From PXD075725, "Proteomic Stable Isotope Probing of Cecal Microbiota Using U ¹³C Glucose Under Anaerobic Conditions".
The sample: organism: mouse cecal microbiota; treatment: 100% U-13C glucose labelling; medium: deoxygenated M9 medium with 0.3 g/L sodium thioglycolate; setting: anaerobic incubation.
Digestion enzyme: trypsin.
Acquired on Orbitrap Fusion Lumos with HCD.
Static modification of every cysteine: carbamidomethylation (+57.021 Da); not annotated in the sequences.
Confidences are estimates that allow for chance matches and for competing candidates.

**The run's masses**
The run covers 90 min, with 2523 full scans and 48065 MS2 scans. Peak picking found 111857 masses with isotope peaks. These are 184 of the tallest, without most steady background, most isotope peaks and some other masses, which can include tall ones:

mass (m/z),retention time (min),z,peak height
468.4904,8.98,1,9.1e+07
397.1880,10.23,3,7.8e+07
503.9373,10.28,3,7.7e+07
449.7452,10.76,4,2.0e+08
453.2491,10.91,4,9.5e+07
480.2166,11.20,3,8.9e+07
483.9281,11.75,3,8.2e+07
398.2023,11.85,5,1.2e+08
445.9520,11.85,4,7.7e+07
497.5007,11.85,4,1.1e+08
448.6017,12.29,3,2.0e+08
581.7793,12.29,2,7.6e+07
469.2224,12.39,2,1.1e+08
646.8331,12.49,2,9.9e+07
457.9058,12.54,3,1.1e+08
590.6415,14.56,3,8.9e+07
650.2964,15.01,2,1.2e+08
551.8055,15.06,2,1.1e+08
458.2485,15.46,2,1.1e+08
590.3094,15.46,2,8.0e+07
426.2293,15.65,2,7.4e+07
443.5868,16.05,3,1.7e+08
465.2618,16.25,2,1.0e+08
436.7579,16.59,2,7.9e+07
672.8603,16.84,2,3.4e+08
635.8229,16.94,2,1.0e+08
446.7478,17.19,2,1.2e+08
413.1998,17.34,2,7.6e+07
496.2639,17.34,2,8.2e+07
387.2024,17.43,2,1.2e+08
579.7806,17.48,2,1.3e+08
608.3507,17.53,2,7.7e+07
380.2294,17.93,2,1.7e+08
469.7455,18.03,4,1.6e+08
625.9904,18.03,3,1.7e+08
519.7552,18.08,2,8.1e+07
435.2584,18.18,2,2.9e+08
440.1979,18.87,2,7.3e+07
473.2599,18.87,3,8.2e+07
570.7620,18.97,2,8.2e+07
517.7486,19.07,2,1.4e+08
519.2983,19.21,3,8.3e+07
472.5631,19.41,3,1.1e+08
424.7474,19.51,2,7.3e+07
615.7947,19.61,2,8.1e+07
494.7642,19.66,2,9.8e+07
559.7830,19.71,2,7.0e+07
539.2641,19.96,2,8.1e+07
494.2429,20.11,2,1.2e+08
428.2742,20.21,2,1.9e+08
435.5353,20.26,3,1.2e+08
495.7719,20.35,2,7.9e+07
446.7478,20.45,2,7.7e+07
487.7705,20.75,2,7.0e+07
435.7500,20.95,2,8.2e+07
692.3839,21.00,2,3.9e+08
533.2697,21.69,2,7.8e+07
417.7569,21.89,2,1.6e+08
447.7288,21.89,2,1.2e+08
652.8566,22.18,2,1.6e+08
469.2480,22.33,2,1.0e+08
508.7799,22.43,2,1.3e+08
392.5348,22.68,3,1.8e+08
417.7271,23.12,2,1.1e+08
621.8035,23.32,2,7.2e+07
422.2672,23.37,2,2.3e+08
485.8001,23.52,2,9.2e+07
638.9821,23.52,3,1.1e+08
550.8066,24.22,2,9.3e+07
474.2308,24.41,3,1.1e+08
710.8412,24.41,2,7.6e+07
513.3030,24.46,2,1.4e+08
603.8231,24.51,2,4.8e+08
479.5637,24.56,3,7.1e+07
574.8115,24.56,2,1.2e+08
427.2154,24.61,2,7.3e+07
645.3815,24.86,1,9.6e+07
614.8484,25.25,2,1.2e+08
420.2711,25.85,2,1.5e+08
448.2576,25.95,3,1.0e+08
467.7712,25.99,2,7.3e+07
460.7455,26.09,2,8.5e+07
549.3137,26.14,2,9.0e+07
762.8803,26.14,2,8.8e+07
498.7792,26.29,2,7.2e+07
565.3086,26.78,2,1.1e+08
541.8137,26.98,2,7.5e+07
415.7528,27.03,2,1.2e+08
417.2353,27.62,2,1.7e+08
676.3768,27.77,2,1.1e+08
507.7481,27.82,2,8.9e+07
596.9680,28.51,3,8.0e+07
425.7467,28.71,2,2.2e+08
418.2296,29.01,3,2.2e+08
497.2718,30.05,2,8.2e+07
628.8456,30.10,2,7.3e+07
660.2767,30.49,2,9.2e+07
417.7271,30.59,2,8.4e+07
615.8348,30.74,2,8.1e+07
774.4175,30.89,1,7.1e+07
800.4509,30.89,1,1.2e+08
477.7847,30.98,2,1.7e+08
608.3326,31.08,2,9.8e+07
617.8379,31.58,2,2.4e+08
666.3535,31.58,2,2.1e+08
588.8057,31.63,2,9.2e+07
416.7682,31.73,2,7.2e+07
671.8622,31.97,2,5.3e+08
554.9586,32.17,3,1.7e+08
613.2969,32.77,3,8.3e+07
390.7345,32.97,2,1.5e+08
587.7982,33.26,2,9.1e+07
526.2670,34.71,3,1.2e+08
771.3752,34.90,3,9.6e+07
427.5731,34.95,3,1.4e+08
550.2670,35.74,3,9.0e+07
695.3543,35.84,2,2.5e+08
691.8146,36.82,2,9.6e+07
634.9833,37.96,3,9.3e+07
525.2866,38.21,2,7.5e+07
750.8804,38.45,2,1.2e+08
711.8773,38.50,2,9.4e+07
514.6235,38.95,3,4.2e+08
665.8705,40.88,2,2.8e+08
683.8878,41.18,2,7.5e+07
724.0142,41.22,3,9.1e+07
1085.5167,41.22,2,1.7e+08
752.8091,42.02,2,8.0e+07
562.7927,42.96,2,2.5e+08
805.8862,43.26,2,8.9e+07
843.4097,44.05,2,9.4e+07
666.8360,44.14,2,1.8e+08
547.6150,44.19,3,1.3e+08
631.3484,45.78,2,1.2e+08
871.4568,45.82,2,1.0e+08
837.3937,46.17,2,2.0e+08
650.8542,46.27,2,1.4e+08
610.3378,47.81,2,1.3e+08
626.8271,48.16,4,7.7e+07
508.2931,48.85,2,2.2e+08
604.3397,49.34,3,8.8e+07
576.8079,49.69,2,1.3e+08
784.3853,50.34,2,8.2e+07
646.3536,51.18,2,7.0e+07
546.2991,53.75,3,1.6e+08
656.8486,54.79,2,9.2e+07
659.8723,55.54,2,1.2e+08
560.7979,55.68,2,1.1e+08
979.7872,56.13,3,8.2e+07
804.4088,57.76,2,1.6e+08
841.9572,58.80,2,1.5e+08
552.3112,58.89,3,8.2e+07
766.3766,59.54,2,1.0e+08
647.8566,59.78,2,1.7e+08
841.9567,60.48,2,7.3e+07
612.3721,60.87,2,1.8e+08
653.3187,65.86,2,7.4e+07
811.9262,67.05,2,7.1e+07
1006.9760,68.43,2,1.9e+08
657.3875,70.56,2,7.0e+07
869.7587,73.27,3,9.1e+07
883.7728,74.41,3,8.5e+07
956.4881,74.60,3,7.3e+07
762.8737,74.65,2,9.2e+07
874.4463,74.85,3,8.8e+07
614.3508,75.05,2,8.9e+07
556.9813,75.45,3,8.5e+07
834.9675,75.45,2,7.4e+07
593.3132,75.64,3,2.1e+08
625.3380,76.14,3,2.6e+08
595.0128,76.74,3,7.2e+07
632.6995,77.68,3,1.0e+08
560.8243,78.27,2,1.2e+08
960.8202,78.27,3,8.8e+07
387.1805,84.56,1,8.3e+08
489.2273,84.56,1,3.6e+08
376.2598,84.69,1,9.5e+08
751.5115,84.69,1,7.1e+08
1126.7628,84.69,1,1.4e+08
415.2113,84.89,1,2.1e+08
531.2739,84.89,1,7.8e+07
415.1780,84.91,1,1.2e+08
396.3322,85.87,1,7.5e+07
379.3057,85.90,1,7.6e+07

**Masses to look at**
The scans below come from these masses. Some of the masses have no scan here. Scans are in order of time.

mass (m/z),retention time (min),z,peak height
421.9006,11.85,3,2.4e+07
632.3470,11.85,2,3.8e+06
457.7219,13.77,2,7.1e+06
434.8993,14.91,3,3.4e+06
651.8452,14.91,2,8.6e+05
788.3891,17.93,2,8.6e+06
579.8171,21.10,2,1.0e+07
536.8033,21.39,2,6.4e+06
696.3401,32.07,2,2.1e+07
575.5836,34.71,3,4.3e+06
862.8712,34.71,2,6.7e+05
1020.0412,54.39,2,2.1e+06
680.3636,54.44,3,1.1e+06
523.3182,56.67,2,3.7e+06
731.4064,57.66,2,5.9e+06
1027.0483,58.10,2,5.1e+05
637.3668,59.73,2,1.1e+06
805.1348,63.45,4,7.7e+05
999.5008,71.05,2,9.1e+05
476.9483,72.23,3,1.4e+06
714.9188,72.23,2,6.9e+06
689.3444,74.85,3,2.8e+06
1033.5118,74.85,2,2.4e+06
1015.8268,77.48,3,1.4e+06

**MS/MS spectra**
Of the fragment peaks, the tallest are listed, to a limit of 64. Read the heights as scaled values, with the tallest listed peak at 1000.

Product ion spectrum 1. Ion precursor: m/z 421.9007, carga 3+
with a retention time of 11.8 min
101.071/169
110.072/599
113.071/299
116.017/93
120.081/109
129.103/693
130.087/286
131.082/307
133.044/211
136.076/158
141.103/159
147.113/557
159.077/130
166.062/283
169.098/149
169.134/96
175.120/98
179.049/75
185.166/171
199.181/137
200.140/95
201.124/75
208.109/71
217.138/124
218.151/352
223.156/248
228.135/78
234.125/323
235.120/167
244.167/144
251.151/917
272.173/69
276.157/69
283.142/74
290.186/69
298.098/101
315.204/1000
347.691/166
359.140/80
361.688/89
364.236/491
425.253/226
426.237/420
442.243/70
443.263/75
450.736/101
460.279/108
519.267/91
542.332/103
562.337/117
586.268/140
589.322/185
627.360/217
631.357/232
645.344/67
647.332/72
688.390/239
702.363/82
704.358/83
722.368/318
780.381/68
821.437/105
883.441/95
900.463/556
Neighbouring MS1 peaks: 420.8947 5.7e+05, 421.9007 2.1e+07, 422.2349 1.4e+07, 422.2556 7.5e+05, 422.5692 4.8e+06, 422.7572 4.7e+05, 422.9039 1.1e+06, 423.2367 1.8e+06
Ions assigned: 147.113 -> y1 +K, 218.151 -> y2 +A, 315.204 -> y3 +P, 443.263 -> y4 +Q, 542.332 -> y5 +V, 702.363 -> y6 +C, 900.463 -> y8 +PT, 450.736 -> y8++, 519.267 -> y9++ +H, 364.236 -> b3 +ILH, 562.337 -> b5 +PT, 722.368 -> b6 +C, 361.688 -> b6++, 821.437 -> b7 +V, 129.103 -> y1-H2O, 130.087 -> y1-NH3, 200.140 -> y2-H2O, 201.124 -> y2-NH3, 425.253 -> y4-H2O, 426.237 -> y4-NH3, 883.441 -> y8-NH3, 704.358 -> b6-H2O, 199.181 -> a2, 141.103 -> int PA-CO, 169.098 -> int PA, 223.156 -> int LH-CO, 228.135 -> int VQ, 235.120 -> int HP, 251.151 -> int LH, 359.140 -> int PTC, 586.268 -> int PTCVQ, 101.071 -> imm Q, 110.072 -> imm H, 133.044 -> imm C(cam)
Sequence: ILHPTCVQPAK
Estimated probability: 99%

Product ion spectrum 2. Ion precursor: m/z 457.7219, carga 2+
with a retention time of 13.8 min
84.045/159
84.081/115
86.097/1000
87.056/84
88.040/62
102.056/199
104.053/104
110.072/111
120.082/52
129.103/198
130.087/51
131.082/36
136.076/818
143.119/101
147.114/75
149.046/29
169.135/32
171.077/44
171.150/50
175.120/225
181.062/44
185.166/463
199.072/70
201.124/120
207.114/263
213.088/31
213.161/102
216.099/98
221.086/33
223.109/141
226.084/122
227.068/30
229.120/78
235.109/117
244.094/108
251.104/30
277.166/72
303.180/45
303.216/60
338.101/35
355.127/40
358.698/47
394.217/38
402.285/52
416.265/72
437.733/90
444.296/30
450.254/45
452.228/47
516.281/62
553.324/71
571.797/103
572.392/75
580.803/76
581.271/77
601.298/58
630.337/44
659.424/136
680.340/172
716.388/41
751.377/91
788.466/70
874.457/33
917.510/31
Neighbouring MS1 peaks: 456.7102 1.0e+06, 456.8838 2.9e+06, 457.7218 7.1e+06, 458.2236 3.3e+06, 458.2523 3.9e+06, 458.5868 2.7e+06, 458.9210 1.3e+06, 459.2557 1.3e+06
Ions assigned: 175.120 -> y1 +R, 452.228 -> y3 +NY, 581.271 -> y4 +E, 680.340 -> y5 +V, 751.377 -> y6 +A, 235.109 -> b2 +YA, 207.114 -> a2, 84.045 -> imm E-H2O, 87.056 -> imm N, 102.056 -> imm E, 136.076 -> imm Y
Sequence: YAVENYR
Estimated probability: 95%
Looks chimeric with: IVENEESGLVKR/3 at m/z 458.25, with 213.161 -> b2, 303.216 -> y2, 402.285 -> y3, 572.392 -> y5, 659.424 -> y6, 788.466 -> y7, 917.510 -> y8

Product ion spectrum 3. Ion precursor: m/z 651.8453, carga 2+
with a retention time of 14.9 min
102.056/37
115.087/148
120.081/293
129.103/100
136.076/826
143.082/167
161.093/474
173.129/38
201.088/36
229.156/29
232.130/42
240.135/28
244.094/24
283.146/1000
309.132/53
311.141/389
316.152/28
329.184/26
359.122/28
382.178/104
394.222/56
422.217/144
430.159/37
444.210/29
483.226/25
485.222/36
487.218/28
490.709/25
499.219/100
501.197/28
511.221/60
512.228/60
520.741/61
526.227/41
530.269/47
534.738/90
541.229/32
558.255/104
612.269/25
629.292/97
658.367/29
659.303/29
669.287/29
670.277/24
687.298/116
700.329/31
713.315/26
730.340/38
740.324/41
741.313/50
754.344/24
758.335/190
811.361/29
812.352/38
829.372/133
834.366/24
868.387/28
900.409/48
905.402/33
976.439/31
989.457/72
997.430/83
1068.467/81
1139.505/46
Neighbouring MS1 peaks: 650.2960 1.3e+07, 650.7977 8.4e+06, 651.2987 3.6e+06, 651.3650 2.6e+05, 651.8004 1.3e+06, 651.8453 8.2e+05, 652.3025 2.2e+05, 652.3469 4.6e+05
Ions assigned: 530.269 -> y6, 658.367 -> y7 +K, 316.152 -> b3 +TVD, 173.129 -> a2
Sequence: TVDVMVKGPGSGR
Estimated probability: 90%

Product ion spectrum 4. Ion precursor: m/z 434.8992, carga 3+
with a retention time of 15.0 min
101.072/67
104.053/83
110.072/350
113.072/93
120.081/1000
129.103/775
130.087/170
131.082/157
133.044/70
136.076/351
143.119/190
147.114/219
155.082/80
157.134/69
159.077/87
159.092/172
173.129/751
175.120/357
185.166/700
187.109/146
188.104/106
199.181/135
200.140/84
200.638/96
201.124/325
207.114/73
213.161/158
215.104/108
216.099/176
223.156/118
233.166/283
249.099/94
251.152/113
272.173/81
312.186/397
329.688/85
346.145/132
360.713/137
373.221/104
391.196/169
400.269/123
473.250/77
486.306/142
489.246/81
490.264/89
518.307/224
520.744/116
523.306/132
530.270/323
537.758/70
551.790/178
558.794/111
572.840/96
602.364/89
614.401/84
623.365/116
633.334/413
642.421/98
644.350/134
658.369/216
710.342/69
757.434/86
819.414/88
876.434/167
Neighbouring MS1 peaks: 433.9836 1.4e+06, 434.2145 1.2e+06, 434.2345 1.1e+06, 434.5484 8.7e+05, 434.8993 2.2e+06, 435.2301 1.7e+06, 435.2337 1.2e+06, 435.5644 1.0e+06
Ions assigned: 175.120 -> y1 +R, 473.250 -> y5, 530.270 -> y6 +G, 658.369 -> y7 +K, 329.688 -> y7++, 757.434 -> y8 +V, 551.790 -> y11++ +DVM, 201.124 -> b2 +TV, 173.129 -> a2, 346.145 -> int DVM, 104.053 -> imm M
Sequence: TVDVMVKGPGSGR
Estimated probability: 99%

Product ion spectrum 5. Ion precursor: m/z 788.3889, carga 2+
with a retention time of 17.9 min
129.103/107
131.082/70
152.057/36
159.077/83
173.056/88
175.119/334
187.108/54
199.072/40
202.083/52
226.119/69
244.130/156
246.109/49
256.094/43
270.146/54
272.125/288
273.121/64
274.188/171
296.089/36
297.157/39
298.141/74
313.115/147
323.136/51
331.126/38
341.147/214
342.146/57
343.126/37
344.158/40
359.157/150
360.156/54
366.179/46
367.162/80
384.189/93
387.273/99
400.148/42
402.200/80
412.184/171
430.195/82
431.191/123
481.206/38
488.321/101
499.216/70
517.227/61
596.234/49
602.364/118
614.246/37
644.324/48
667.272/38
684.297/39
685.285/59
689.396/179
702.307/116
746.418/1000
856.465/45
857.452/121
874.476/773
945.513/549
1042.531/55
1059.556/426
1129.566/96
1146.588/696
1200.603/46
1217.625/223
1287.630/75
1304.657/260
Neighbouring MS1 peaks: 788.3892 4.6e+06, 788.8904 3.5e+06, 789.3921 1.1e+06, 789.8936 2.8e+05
Ions assigned: 175.119 -> y1 +R, 274.188 -> y2 +V, 387.273 -> y3 +L, 488.321 -> y4 +T, 602.364 -> y5 +N, 689.396 -> y6 +S, 746.418 -> y7 +G, 874.476 -> y8 +Q, 945.513 -> y9 +A, 1059.556 -> y10 +N, 1146.588 -> y11 +S, 1217.625 -> y12 +A, 1304.657 -> y13 +S, 173.056 -> b2 +DG, 272.125 -> b3 +V, 359.157 -> b4 +S, 430.195 -> b5 +A, 517.227 -> b6 +S, 702.307 -> b8 +NA, 856.465 -> y8-H2O, 857.452 -> y8-NH3, 1042.531 -> y10-NH3, 1129.566 -> y11-NH3, 1200.603 -> y12-NH3, 1287.630 -> y13-NH3, 644.324 -> y13-NH3++, 341.147 -> b4-H2O, 412.184 -> b5-H2O, 499.216 -> b6-H2O, 614.246 -> b7-NH3, 684.297 -> b8-H2O, 685.285 -> b8-NH3, 244.130 -> a3, 402.200 -> a5, 131.082 -> int SA-CO, 159.077 -> int SA, 187.108 -> int VS, 202.083 -> int SN, 246.109 -> int SAS, 273.121 -> int ASN, 344.158 -> int ASNA
Sequence: DGVSASNAQGSNTLVR
Estimated probability: 99%

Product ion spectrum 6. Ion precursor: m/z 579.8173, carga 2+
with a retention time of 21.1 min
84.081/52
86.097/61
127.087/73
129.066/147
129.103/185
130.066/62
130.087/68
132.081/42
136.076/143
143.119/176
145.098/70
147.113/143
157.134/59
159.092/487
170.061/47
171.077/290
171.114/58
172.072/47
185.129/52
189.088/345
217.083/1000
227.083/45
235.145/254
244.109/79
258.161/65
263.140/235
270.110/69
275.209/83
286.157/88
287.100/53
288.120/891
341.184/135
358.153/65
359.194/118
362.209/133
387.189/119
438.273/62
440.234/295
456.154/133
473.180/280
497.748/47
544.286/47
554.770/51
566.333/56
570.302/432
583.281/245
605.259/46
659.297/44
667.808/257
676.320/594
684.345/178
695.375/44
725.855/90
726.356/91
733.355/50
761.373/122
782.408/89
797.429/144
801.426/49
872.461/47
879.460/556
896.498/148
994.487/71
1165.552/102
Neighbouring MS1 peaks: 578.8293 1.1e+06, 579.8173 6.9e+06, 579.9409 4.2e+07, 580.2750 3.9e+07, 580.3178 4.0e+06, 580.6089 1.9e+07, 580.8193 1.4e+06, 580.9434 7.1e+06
Ions assigned: 570.302 -> y6, 684.345 -> y7 +N, 797.429 -> y8 +L, 896.498 -> y9 +V, 263.140 -> b2 +YV, 362.209 -> b3 +V, 235.145 -> a2, 86.097 -> imm L/I, 136.076 -> imm Y
Sequence: YVVLNPGPSGR
Estimated probability: 90%

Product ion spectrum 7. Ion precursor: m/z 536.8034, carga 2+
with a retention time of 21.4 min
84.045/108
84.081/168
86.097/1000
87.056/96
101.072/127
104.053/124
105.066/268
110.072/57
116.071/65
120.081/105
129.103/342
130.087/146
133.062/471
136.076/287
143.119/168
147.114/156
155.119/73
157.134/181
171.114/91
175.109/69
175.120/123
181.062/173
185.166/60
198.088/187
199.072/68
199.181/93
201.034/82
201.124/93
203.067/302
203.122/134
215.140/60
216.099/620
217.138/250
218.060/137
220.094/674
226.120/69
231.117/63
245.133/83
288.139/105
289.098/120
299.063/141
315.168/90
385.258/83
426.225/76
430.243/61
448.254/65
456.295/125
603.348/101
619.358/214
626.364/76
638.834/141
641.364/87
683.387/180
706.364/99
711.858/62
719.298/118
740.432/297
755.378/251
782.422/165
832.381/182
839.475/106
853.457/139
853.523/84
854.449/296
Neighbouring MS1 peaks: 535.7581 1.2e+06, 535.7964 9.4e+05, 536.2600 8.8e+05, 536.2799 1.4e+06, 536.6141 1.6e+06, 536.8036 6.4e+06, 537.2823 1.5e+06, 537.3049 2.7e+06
Ions assigned: 133.062 -> y1 +N, 220.094 -> y2 +S, 171.114 -> b2 +VA, 641.364 -> b6, 740.432 -> b7 +V, 853.523 -> b8 +I, 203.067 -> y2-NH3, 315.168 -> y3-H2O, 143.119 -> a2, 84.081 -> imm K-NH3, 86.097 -> imm L/I, 87.056 -> imm N
Sequence: VADKLNVISN
Estimated probability: 99%

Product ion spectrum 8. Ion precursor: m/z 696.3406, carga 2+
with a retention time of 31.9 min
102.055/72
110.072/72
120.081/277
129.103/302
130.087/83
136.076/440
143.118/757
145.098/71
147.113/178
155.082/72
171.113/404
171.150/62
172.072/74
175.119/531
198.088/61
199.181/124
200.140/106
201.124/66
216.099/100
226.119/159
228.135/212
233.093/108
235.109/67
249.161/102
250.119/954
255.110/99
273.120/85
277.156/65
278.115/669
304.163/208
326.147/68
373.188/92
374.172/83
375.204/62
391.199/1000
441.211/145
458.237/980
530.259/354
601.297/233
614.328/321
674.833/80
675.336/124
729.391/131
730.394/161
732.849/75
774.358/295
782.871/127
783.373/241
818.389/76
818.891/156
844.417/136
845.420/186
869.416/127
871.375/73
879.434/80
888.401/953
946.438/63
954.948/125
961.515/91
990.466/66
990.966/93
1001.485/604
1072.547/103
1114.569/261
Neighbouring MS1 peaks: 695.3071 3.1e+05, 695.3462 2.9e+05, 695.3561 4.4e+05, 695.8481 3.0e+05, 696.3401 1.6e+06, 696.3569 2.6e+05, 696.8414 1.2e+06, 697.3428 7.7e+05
Ions assigned: 175.119 -> y1 +R, 458.237 -> y4 +PAD, 614.328 -> y6 +GV, 774.358 -> y7 +C, 888.401 -> y8 +N, 1001.485 -> y9 +I, 1114.569 -> y10 +L, 278.115 -> b2 +NY, 391.199 -> b3 +L, 273.120 -> y2-NH3, 441.211 -> y4-NH3, 871.375 -> y8-NH3, 373.188 -> b3-H2O, 374.172 -> b3-NH3, 601.297 -> b5-NH3, 250.119 -> a2, 200.140 -> int IN-CO, 228.135 -> int IN, 249.161 -> int YL-CO, 277.156 -> int YL, 136.076 -> imm Y
Sequence: NYLINCGVPADR
Estimated probability: 99%

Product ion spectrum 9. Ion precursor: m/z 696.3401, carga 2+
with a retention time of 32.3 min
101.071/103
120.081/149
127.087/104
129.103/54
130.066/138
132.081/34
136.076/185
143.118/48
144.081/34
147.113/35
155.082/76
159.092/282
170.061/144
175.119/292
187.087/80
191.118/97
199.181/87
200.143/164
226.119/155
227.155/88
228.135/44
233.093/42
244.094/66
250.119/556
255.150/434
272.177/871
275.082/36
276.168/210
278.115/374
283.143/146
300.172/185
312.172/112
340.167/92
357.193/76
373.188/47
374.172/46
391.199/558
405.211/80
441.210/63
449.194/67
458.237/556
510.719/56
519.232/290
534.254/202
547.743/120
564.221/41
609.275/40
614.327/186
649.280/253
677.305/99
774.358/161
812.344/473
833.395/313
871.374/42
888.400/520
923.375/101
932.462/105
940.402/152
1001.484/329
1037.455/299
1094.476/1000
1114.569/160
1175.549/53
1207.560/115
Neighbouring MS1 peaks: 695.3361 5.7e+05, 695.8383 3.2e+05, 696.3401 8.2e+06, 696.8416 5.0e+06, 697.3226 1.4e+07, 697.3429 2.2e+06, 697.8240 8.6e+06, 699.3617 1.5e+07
The same precursor as scan 8 and at about the same time. Shared peaks include scan 8's b3, y1, y4, y6, y7, y8, y9 and y10.
Ions assigned: 175.119 -> y1 +R, 458.237 -> y4 +PAD, 614.327 -> y6 +GV, 774.358 -> y7 +C, 888.400 -> y8 +N, 1001.484 -> y9 +I, 1114.569 -> y10 +L, 278.115 -> b2 +NY, 391.199 -> b3 +L, 441.210 -> y4-NH3, 871.374 -> y8-NH3, 373.188 -> b3-H2O, 374.172 -> b3-NH3, 250.119 -> a2, 136.076 -> imm Y
Sequence: NYLINCGVPADR
Estimated probability: 99%
Looks chimeric with: WLGPQYDEETR/2 at m/z 697.32, with 276.168 -> y2, 300.172 -> b2, 357.193 -> b3, 405.211 -> y3, 534.254 -> y4, 649.280 -> y5, 812.344 -> y6, 940.402 -> y7, 1037.455 -> y8, 1094.476 -> y9, 1207.560 -> y10

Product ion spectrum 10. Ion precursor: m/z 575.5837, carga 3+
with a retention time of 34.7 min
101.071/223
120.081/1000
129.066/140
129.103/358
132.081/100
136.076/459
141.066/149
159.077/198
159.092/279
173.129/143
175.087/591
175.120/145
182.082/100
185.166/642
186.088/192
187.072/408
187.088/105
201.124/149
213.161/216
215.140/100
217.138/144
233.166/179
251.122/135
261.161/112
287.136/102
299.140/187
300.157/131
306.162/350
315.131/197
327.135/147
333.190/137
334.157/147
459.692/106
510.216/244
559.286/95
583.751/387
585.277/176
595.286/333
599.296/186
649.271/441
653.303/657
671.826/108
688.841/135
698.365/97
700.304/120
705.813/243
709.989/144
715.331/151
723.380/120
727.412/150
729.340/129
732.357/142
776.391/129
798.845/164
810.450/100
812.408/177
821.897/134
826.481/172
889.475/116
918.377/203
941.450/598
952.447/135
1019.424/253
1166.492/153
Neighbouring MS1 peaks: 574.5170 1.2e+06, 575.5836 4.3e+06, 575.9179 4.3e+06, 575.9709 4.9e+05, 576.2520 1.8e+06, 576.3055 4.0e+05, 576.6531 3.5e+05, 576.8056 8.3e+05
Ions assigned: 175.120 -> y1 +R, 333.190 -> y3 +GT, 585.277 -> y5 +HD, 700.304 -> y6 +D, 918.377 -> y8 +SM, 459.692 -> y8++, 1019.424 -> y9 +T, 510.216 -> y9++, 1166.492 -> y10 +F, 583.751 -> y10++, 649.271 -> y11++ +M, 705.813 -> y12++ +I, 798.845 -> y14++ +GE, 129.066 -> b2 +GA, 186.088 -> b3 +G, 315.131 -> b4 +E, 101.071 -> a2, 287.136 -> a4, 300.157 -> int GEI, 120.081 -> imm F
Sequence: GAGEIMFTSMDHDGTR
Estimated probability: 99%

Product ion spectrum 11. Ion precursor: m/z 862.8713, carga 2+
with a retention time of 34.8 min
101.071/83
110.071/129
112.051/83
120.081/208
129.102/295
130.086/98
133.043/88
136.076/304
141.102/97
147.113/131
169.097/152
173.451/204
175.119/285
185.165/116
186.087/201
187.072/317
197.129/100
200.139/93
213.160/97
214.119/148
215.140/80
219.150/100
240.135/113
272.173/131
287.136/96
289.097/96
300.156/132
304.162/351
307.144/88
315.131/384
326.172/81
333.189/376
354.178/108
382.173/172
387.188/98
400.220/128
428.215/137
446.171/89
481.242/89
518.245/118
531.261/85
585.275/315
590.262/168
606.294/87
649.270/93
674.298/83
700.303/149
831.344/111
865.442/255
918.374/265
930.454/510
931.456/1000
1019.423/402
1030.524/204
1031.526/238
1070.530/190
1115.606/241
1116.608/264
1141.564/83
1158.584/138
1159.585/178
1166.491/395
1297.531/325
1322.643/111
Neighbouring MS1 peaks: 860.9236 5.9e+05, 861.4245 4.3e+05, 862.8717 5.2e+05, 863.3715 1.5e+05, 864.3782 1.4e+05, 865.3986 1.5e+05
The same neutral mass as scan 10, at another charge and at about the same time. Recurring here: scan 10's y1, y3, y5, y6, y8, y9, y10 and y11++.
Ions assigned: 175.119 -> y1 +R, 333.189 -> y3 +GT, 585.275 -> y5 +HD, 700.303 -> y6 +D, 831.344 -> y7 +M, 918.374 -> y8 +S, 1019.423 -> y9 +T, 1166.491 -> y10 +F, 1297.531 -> y11 +M, 649.270 -> y11++, 186.087 -> b3 +GAG, 315.131 -> b4 +E, 428.215 -> b5 +I, 101.071 -> a2, 287.136 -> a4, 400.220 -> a5, 300.156 -> int GEI, 110.071 -> imm H, 120.081 -> imm F
Sequence: GAGEIMFTSMDHDGTR
Estimated probability: 99%

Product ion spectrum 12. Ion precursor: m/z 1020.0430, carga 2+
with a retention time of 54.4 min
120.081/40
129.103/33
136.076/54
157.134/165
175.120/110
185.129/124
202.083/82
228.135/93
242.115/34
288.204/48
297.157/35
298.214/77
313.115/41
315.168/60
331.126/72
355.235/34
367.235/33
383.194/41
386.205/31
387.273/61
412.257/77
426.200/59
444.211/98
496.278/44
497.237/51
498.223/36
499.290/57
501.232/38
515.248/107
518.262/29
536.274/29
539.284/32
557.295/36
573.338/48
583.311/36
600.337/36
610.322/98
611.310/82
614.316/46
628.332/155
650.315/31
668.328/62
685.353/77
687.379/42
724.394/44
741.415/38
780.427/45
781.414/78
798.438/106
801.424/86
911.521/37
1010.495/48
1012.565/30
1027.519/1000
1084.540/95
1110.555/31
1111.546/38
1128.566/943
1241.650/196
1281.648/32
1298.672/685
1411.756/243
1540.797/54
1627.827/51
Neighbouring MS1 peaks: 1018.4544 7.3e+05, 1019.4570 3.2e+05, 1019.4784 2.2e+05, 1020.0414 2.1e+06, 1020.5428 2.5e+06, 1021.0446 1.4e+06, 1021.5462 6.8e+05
Ions assigned: 175.120 -> y1 +R, 288.204 -> y2 +I, 387.273 -> y3 +V, 573.338 -> y5 +GE, 687.379 -> y6 +N, 801.424 -> y7 +N, 1027.519 -> y9 +PE, 1128.566 -> y10 +T, 1241.650 -> y11 +I, 1298.672 -> y12 +G, 1411.756 -> y13 +L, 1540.797 -> y14 +E, 1627.827 -> y15 +S, 185.129 -> b2 +AI, 298.214 -> b3 +I, 412.257 -> b4 +N, 499.290 -> b5 +S, 628.332 -> b6 +E, 741.415 -> b7 +L, 798.438 -> b8 +G, 911.521 -> b9 +I, 1012.565 -> b10 +T, 1010.495 -> y9-NH3, 1110.555 -> y10-H2O, 1111.546 -> y10-NH3, 1281.648 -> y12-NH3, 610.322 -> b6-H2O, 611.310 -> b6-NH3, 724.394 -> b7-NH3, 780.427 -> b8-H2O, 781.414 -> b8-NH3, 157.134 -> a2, 600.337 -> a6, 202.083 -> int NS, 228.135 -> int IN, 297.157 -> int INS-H2O, 313.115 -> int NSE-H2O, 315.168 -> int INS, 331.126 -> int NSE, 444.211 -> int INSE
Sequence: AIINSELGITPENNGEVIR
Estimated probability: 99%

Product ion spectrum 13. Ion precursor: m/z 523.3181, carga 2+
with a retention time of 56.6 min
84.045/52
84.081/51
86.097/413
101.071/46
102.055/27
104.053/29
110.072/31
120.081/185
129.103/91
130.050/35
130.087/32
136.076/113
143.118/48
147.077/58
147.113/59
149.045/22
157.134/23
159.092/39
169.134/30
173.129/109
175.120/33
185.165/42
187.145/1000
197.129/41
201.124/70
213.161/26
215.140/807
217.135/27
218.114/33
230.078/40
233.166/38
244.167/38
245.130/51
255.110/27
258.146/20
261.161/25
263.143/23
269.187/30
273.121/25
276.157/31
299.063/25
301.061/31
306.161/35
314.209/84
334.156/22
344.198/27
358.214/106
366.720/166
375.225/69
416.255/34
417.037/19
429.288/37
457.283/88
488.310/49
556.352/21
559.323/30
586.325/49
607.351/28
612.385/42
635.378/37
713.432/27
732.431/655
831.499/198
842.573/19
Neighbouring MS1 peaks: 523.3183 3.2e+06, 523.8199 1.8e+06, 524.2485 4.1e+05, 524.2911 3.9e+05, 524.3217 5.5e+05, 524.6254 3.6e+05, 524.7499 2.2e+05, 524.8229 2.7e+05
Ions assigned: 147.113 -> y1 +K, 276.157 -> y2 +E, 375.225 -> y3 +V, 488.310 -> y4 +L, 635.378 -> y5 +F, 732.431 -> y6 +P, 366.720 -> y6++, 831.499 -> y7 +V, 416.255 -> y7++, 215.140 -> b2 +TL, 314.209 -> b3 +V, 129.103 -> y1-H2O, 130.087 -> y1-NH3, 258.146 -> y2-H2O, 197.129 -> b2-H2O, 187.145 -> a2, 185.165 -> int LV-CO, 213.161 -> int LV, 217.135 -> int PF-CO, 233.166 -> int FL-CO, 245.130 -> int PF, 261.161 -> int FL, 344.198 -> int VPF, 358.214 -> int PFL, 457.283 -> int LVPF, 586.325 -> int PFLVE, 84.045 -> imm E-H2O, 84.081 -> imm K-NH3, 86.097 -> imm L/I, 102.055 -> imm E, 120.081 -> imm F
Sequence: TLVPFLVEK
Estimated probability: 99%

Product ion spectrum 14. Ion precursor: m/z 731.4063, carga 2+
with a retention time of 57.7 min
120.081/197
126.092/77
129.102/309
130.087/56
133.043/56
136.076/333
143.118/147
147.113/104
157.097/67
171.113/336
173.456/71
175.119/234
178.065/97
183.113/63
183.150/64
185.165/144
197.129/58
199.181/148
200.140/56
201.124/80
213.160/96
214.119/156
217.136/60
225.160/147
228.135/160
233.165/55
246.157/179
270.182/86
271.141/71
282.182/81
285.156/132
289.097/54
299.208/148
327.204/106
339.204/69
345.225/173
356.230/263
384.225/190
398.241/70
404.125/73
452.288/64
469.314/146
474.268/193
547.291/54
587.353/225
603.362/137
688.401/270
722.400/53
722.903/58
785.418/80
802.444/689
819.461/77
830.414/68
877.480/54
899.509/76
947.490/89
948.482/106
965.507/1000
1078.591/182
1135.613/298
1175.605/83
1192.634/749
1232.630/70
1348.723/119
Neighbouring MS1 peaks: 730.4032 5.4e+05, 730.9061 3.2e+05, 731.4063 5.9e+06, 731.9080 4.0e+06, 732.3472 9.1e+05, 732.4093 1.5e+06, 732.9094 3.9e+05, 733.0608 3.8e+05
Ions assigned: 175.119 -> y1 +R, 246.157 -> y2 +A, 345.225 -> y3 +V, 474.268 -> y4 +E, 587.353 -> y5 +L, 688.401 -> y6 +T, 802.444 -> y7 +N, 965.507 -> y8 +Y, 1078.591 -> y9 +L, 1135.613 -> y10 +G, 1192.634 -> y11 +G, 1348.723 -> y13 +GV, 171.113 -> b2 +IG, 270.182 -> b3 +V, 327.204 -> b4 +G, 384.225 -> b5 +G, 785.418 -> y7-NH3, 947.490 -> y8-H2O, 948.482 -> y8-NH3, 1175.605 -> y11-NH3, 143.118 -> a2, 299.208 -> a4, 356.230 -> a5, 722.400 -> p-H2O++, 129.102 -> int GV-CO, 157.097 -> int GV, 214.119 -> int GVG, 228.135 -> int GGL, 271.141 -> int GVGG, 136.076 -> imm Y, 722.903 -> p-H2O++ isotope
Sequence: IGVGGLYNTLEVAR
Estimated probability: 99%

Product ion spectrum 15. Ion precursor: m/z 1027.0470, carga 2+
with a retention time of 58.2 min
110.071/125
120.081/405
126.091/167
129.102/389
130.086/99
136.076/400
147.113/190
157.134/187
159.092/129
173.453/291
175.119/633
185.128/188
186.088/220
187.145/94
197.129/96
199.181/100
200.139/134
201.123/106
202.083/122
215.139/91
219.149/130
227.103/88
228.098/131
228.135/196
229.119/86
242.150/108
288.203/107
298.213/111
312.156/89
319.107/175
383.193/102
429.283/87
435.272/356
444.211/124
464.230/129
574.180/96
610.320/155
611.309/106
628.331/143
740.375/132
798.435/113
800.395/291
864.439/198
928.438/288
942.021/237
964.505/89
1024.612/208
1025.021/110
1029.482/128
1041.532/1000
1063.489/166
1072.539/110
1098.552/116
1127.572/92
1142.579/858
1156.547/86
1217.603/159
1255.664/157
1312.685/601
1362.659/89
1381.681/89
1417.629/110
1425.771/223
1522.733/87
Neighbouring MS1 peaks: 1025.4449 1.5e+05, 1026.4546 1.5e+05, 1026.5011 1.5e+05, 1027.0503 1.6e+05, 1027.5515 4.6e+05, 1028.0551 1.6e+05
Ions assigned: 175.119 -> y1 +R, 288.203 -> y2 +I, 1041.532 -> y9, 1142.579 -> y10 +T, 1255.664 -> y11 +I, 1312.685 -> y12 +G, 1425.771 -> y13 +L, 185.128 -> b2 +AI, 298.213 -> b3 +I, 628.331 -> b6 +NSE, 798.435 -> b8 +LG, 610.320 -> b6-H2O, 611.309 -> b6-NH3, 157.134 -> a2, 444.211 -> int INSE
Sequence: AIINSELGITPENNGE[Methyl]VIR
Estimated probability: 40%
Lower-ranked matches: AIINSELGITPE[Methyl]NNGEVIR, probability 40%

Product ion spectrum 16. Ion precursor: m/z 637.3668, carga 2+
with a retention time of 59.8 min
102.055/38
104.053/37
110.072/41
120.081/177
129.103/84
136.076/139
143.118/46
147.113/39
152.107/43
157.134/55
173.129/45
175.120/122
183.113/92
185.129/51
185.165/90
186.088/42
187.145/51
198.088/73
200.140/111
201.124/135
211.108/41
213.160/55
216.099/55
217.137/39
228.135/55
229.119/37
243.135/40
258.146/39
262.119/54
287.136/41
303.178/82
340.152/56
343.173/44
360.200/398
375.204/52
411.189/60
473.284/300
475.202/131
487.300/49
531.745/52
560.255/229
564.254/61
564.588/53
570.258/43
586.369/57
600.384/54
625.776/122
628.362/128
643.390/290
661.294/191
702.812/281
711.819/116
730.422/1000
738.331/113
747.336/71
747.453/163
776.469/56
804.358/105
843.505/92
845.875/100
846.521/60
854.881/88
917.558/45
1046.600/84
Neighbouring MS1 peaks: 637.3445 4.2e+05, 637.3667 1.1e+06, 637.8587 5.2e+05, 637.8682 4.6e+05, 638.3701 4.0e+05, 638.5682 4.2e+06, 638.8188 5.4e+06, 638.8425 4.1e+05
Ions assigned: 175.120 -> y1 +R, 303.178 -> y3 +GA, 487.300 -> y5 +LA, 600.384 -> y6 +L, 747.453 -> y7 +F, 846.521 -> y8 +V, 917.558 -> y9 +A, 1046.600 -> y10 +E, 228.135 -> b2 +QV, 730.422 -> y7-NH3, 211.108 -> b2-NH3, 340.152 -> b3-NH3, 411.189 -> b4-NH3, 200.140 -> a2, 628.362 -> p-H2O++, 102.055 -> imm E, 120.081 -> imm F
Sequence: QVEAVFLLAGAR
Estimated probability: 99%

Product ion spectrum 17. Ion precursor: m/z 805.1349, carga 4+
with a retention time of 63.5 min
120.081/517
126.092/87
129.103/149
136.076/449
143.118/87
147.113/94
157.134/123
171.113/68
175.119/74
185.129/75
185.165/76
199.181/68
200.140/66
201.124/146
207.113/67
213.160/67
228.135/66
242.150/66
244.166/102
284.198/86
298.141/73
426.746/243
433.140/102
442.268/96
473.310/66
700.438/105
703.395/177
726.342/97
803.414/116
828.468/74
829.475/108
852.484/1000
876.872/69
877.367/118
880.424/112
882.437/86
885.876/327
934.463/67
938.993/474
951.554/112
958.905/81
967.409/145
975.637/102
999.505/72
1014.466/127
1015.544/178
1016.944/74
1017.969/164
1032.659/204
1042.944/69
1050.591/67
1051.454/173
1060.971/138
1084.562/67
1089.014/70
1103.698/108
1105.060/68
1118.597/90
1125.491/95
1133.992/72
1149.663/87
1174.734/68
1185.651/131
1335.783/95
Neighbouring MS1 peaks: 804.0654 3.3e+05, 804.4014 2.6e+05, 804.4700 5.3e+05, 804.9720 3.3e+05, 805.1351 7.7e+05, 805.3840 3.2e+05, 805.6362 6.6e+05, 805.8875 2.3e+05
Ions assigned: 147.113 -> y1 +K, 244.166 -> y2 +P, 442.268 -> y4 +PT, 852.484 -> y8, 426.746 -> y8++, 951.554 -> y9 +V, 1185.651 -> y11 +SF, 885.876 -> b16++, 967.409 -> b17++ +Y, 1016.944 -> b18++ +V, 1133.992 -> b20++ +SF, 129.103 -> y1-H2O, 876.872 -> b16-H2O++, 877.367 -> b16-NH3++, 958.905 -> b17-NH3++, 1051.454 -> b19-H2O++, 157.134 -> int AL-CO, 185.129 -> int AL, 298.141 -> int PAE, 120.081 -> imm F, 136.076 -> imm Y
Sequence: QADKHDTNALDSESEEYVSFVPAELPTPK
Estimated probability: 90%
Looks chimeric with: VGFEAAGPILIIAAHK/2 at m/z 803.97, with 975.637 -> y9, 1032.659 -> y10, 1103.698 -> y11, 1174.734 -> y12

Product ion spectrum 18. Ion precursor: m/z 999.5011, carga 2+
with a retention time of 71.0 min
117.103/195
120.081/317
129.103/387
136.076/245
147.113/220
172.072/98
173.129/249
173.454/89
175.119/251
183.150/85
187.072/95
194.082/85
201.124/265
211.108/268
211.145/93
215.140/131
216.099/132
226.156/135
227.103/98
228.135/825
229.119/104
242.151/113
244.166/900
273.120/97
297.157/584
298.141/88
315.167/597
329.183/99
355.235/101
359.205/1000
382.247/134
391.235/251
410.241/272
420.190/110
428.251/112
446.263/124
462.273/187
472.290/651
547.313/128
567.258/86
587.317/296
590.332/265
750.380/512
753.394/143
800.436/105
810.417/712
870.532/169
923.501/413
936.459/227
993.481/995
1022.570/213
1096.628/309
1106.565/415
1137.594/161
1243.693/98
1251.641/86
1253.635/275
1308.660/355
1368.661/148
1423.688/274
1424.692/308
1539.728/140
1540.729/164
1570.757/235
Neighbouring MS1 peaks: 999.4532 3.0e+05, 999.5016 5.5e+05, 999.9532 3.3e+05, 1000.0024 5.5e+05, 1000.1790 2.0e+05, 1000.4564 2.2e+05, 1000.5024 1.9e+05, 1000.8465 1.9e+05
Ions assigned: 147.113 -> y1 +K, 244.166 -> y2 +P, 391.235 -> y3 +F, 462.273 -> y4 +A, 590.332 -> y5 +Q, 753.394 -> y6 +Y, 810.417 -> y7 +G, 923.501 -> y8 +I, 1022.570 -> y9 +V, 1137.594 -> y10 +D, 1251.641 -> y11 +N, 1308.660 -> y12 +G, 1423.688 -> y13 +D, 1570.757 -> y14 +F, 228.135 -> b2 +VQ, 315.167 -> b3 +S, 428.251 -> b4 +L, 129.103 -> y1-H2O, 226.156 -> y2-H2O, 211.108 -> b2-NH3, 297.157 -> b3-H2O, 298.141 -> b3-NH3, 410.241 -> b4-H2O, 172.072 -> int GN, 173.129 -> int SL-CO, 201.124 -> int SL, 216.099 -> int QS, 329.183 -> int QSL, 420.190 -> int GYQA, 120.081 -> imm F, 136.076 -> imm Y, 1424.692 -> y13 isotope
Sequence: VQSLFDGNDVIGYQAFPK
Estimated probability: 99%

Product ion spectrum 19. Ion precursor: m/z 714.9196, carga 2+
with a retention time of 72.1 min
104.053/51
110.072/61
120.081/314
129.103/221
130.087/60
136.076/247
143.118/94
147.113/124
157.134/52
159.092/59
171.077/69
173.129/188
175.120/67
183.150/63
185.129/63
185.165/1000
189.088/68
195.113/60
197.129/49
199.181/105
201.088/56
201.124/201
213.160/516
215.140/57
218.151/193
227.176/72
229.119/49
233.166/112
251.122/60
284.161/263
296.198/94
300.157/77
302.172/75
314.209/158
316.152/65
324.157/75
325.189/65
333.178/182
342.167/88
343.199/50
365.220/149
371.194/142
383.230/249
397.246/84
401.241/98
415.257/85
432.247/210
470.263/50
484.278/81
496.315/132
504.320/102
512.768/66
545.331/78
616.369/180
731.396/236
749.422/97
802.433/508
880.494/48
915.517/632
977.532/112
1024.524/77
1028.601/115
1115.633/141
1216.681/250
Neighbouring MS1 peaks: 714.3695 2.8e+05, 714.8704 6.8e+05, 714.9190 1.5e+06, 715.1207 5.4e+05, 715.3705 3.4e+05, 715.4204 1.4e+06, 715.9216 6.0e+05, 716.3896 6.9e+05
Ions assigned: 147.113 -> y1 +K, 218.151 -> y2 +A, 333.178 -> y3 +D, 432.247 -> y4 +V, 545.331 -> y5 +I, 616.369 -> y6 +A, 731.396 -> y7 +D, 802.433 -> y8 +A, 915.517 -> y9 +L, 1028.601 -> y10 +I, 1115.633 -> y11 +S, 1216.681 -> y12 +T, 213.160 -> b2 +LV, 314.209 -> b3 +T, 401.241 -> b4 +S, 129.103 -> y1-H2O, 130.087 -> y1-NH3, 201.124 -> y2-NH3, 316.152 -> y3-NH3, 296.198 -> b3-H2O, 383.230 -> b4-H2O, 496.315 -> b5-H2O, 185.165 -> a2, 157.134 -> int LA-CO, 171.077 -> int TS-H2O, 185.129 -> int LA, 189.088 -> int TS, 199.181 -> int IL-CO, 227.176 -> int IL, 284.161 -> int TSI-H2O, 300.157 -> int LAD, 302.172 -> int TSI, 371.194 -> int LADA, 415.257 -> int TSIL
Sequence: LVTSILADAIVDAK
Estimated probability: 99%

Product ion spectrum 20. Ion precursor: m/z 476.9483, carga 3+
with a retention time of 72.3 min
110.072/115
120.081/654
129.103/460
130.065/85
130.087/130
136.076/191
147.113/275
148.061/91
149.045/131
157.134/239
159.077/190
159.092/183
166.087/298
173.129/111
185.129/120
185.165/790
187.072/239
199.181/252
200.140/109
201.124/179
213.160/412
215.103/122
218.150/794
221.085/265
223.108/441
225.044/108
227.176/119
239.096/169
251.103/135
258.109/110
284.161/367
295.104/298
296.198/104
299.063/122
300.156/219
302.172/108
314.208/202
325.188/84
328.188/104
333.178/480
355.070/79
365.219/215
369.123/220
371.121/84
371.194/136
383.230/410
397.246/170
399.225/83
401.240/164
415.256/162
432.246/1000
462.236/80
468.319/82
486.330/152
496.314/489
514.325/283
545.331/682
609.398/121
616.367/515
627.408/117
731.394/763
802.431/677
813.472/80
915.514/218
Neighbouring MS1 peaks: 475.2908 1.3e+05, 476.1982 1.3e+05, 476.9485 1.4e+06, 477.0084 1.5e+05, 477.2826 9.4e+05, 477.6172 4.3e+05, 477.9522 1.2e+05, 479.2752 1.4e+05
Same neutral mass as scan 19, in a different charge state and at about the same time. Shared peaks include that scan's y2, y3, y4, y5, y6, y7, y8 and y9.
Ions assigned: 147.113 -> y1 +K, 218.150 -> y2 +A, 333.178 -> y3 +D, 432.246 -> y4 +V, 545.331 -> y5 +I, 616.367 -> y6 +A, 731.394 -> y7 +D, 802.431 -> y8 +A, 915.514 -> y9 +L, 213.160 -> b2 +LV, 314.208 -> b3 +T, 401.240 -> b4 +S, 514.325 -> b5 +I, 627.408 -> b6 +L, 813.472 -> b8 +AD, 129.103 -> y1-H2O, 130.087 -> y1-NH3, 200.140 -> y2-H2O, 201.124 -> y2-NH3, 296.198 -> b3-H2O, 383.230 -> b4-H2O, 496.314 -> b5-H2O, 609.398 -> b6-H2O, 185.165 -> a2, 486.330 -> a5, 157.134 -> int LA-CO, 159.077 -> int AD-CO, 185.129 -> int LA, 187.072 -> int AD, 199.181 -> int IL-CO, 215.103 -> int VD, 227.176 -> int IL, 258.109 -> int ADA, 284.161 -> int TSI-H2O, 300.156 -> int LAD, 302.172 -> int TSI, 328.188 -> int IVD, 371.194 -> int LADA, 399.225 -> int DAIV, 415.256 -> int TSIL
Sequence: LVTSILADAIVDAK
Estimated probability: 99%

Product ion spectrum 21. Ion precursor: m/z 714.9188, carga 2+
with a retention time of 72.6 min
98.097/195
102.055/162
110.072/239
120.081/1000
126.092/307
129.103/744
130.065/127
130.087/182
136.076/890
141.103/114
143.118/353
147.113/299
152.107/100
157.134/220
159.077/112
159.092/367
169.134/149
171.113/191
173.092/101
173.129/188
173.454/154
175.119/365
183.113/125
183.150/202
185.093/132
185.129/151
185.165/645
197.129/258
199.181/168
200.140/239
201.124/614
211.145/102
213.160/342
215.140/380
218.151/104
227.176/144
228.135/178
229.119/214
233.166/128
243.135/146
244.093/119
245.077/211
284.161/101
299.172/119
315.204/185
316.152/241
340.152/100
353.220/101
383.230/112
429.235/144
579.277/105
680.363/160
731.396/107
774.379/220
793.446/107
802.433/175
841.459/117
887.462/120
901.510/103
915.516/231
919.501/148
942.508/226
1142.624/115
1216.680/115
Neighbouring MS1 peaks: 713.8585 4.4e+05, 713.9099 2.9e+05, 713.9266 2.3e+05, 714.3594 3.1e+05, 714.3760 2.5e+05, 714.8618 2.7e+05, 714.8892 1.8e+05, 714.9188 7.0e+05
The same neutral mass as scan 20, at another charge and at about the same time. Shared peaks include scan 20's b2, y1, y2, y7, y8 and y9.
Ions assigned: 147.113 -> y1 +K, 218.151 -> y2 +A, 731.396 -> y7, 802.433 -> y8 +A, 915.516 -> y9 +L, 1216.680 -> y12 +TSI, 213.160 -> b2 +LV, 129.103 -> y1-H2O, 130.087 -> y1-NH3, 200.140 -> y2-H2O, 201.124 -> y2-NH3, 316.152 -> y3-NH3, 383.230 -> b4-H2O, 185.165 -> a2
Sequence: LVTSILADAIVDAK
Estimated probability: 90%

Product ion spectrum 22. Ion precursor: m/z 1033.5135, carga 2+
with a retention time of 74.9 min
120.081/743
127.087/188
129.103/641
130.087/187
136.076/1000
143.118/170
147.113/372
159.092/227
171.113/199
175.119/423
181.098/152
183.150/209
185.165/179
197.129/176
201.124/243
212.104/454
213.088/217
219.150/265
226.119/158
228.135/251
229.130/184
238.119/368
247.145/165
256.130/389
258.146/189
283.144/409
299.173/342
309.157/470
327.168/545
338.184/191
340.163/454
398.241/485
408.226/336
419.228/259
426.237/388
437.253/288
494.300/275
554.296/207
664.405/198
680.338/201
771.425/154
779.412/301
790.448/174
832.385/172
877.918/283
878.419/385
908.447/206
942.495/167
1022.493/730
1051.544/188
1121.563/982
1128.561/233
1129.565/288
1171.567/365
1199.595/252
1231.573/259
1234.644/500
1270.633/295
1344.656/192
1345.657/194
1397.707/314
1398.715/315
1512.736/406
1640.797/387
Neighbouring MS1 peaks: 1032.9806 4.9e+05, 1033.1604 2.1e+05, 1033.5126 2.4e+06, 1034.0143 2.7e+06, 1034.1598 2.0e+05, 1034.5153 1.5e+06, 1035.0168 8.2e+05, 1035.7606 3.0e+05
Ions assigned: 175.119 -> y1 +R, 338.184 -> y2 +Y, 437.253 -> y3 +V, 680.338 -> y5 +QD, 779.412 -> y6 +V, 908.447 -> y7 +E, 1022.493 -> y8 +N, 1121.563 -> y9 +V, 1234.644 -> y10 +I, 1397.707 -> y11 +Y, 1512.736 -> y12 +D, 1640.797 -> y13 +Q, 256.130 -> b3 +GPT, 327.168 -> b4 +A, 426.237 -> b5 +V, 554.296 -> b6 +Q, 832.385 -> b8 +DY, 238.119 -> b3-H2O, 309.157 -> b4-H2O, 408.226 -> b5-H2O, 127.087 -> a2, 228.135 -> a3, 299.173 -> a4, 398.241 -> a5, 143.118 -> int AV-CO, 171.113 -> int AV, 136.076 -> imm Y, 1398.715 -> y11 isotope
Sequence: GPTAVQDYIVNEVQDVYR
Estimated probability: 99%

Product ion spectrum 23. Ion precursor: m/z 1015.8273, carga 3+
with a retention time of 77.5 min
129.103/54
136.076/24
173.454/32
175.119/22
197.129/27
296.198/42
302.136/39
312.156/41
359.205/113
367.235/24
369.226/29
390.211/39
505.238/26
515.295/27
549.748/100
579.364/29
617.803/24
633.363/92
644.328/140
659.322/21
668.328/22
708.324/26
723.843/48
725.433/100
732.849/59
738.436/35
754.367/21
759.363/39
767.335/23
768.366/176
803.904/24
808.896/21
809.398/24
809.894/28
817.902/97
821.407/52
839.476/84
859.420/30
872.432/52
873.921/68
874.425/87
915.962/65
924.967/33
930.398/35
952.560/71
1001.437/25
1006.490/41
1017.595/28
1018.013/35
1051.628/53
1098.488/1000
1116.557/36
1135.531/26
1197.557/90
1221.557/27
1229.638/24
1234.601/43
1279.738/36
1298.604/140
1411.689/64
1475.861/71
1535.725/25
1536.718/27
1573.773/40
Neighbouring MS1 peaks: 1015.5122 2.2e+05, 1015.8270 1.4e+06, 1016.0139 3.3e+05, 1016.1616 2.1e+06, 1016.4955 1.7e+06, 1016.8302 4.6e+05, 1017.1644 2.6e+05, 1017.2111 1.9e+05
Ions assigned: 175.119 -> y1 +R, 390.211 -> y3 +SQ, 505.238 -> y4 +D, 767.335 -> y6 +FD, 930.398 -> y7 +Y, 1001.437 -> y8 +A, 1098.488 -> y9 +P, 549.748 -> y9++, 1197.557 -> y10 +V, 1298.604 -> y11 +T, 1411.689 -> y12 +I, 708.324 -> b6, 821.407 -> b7 +L, 1006.490 -> b9 +GQ, 1135.531 -> b10 +E, 1234.601 -> b11 +V, 617.803 -> b11++, 668.328 -> b12++ +T, 732.849 -> b13++ +E, 1535.725 -> b14 +A, 768.366 -> b14++, 817.902 -> b15++ +V, 924.967 -> b17++ +IT, 659.322 -> b12-H2O++, 723.843 -> b13-H2O++, 759.363 -> b14-H2O++, 808.896 -> b15-H2O++, 915.962 -> b17-H2O++, 197.129 -> int VP, 302.136 -> int TAE, 136.076 -> imm Y, 809.398 -> b15-H2O++ isotope, 809.894 -> b15-H2O++ 2nd isotope, 1536.718 -> b14 isotope
Sequence: KTAEDYLGQEVTEAVITVPAYFDDSQR
Estimated probability: 99%

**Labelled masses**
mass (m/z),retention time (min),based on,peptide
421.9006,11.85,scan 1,ILHPTCVQPAK
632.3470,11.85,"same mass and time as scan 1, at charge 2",ILHPTCVQPAK
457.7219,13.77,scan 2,YAVENYR
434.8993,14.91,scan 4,TVDVMVKGPGSGR
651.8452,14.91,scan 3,TVDVMVKGPGSGR
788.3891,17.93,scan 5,DGVSASNAQGSNTLVR
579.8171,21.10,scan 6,YVVLNPGPSGR
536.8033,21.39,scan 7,VADKLNVISN
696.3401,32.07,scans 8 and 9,NYLINCGVPADR
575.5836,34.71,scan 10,GAGEIMFTSMDHDGTR
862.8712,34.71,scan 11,GAGEIMFTSMDHDGTR
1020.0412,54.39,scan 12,AIINSELGITPENNGEVIR
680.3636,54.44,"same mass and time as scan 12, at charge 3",AIINSELGITPENNGEVIR
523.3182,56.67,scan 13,TLVPFLVEK
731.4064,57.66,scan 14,IGVGGLYNTLEVAR
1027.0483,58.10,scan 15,AIINSELGITPENNGE[Methyl]VIR (site uncertain)
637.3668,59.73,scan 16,QVEAVFLLAGAR
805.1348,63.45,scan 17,QADKHDTNALDSESEEYVSFVPAELPTPK
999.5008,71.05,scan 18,VQSLFDGNDVIGYQAFPK
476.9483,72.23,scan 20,LVTSILADAIVDAK
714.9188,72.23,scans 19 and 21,LVTSILADAIVDAK
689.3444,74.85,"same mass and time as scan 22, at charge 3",GPTAVQDYIVNEVQDVYR
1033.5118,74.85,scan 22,GPTAVQDYIVNEVQDVYR
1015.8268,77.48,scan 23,KTAEDYLGQEVTEAVITVPAYFDDSQR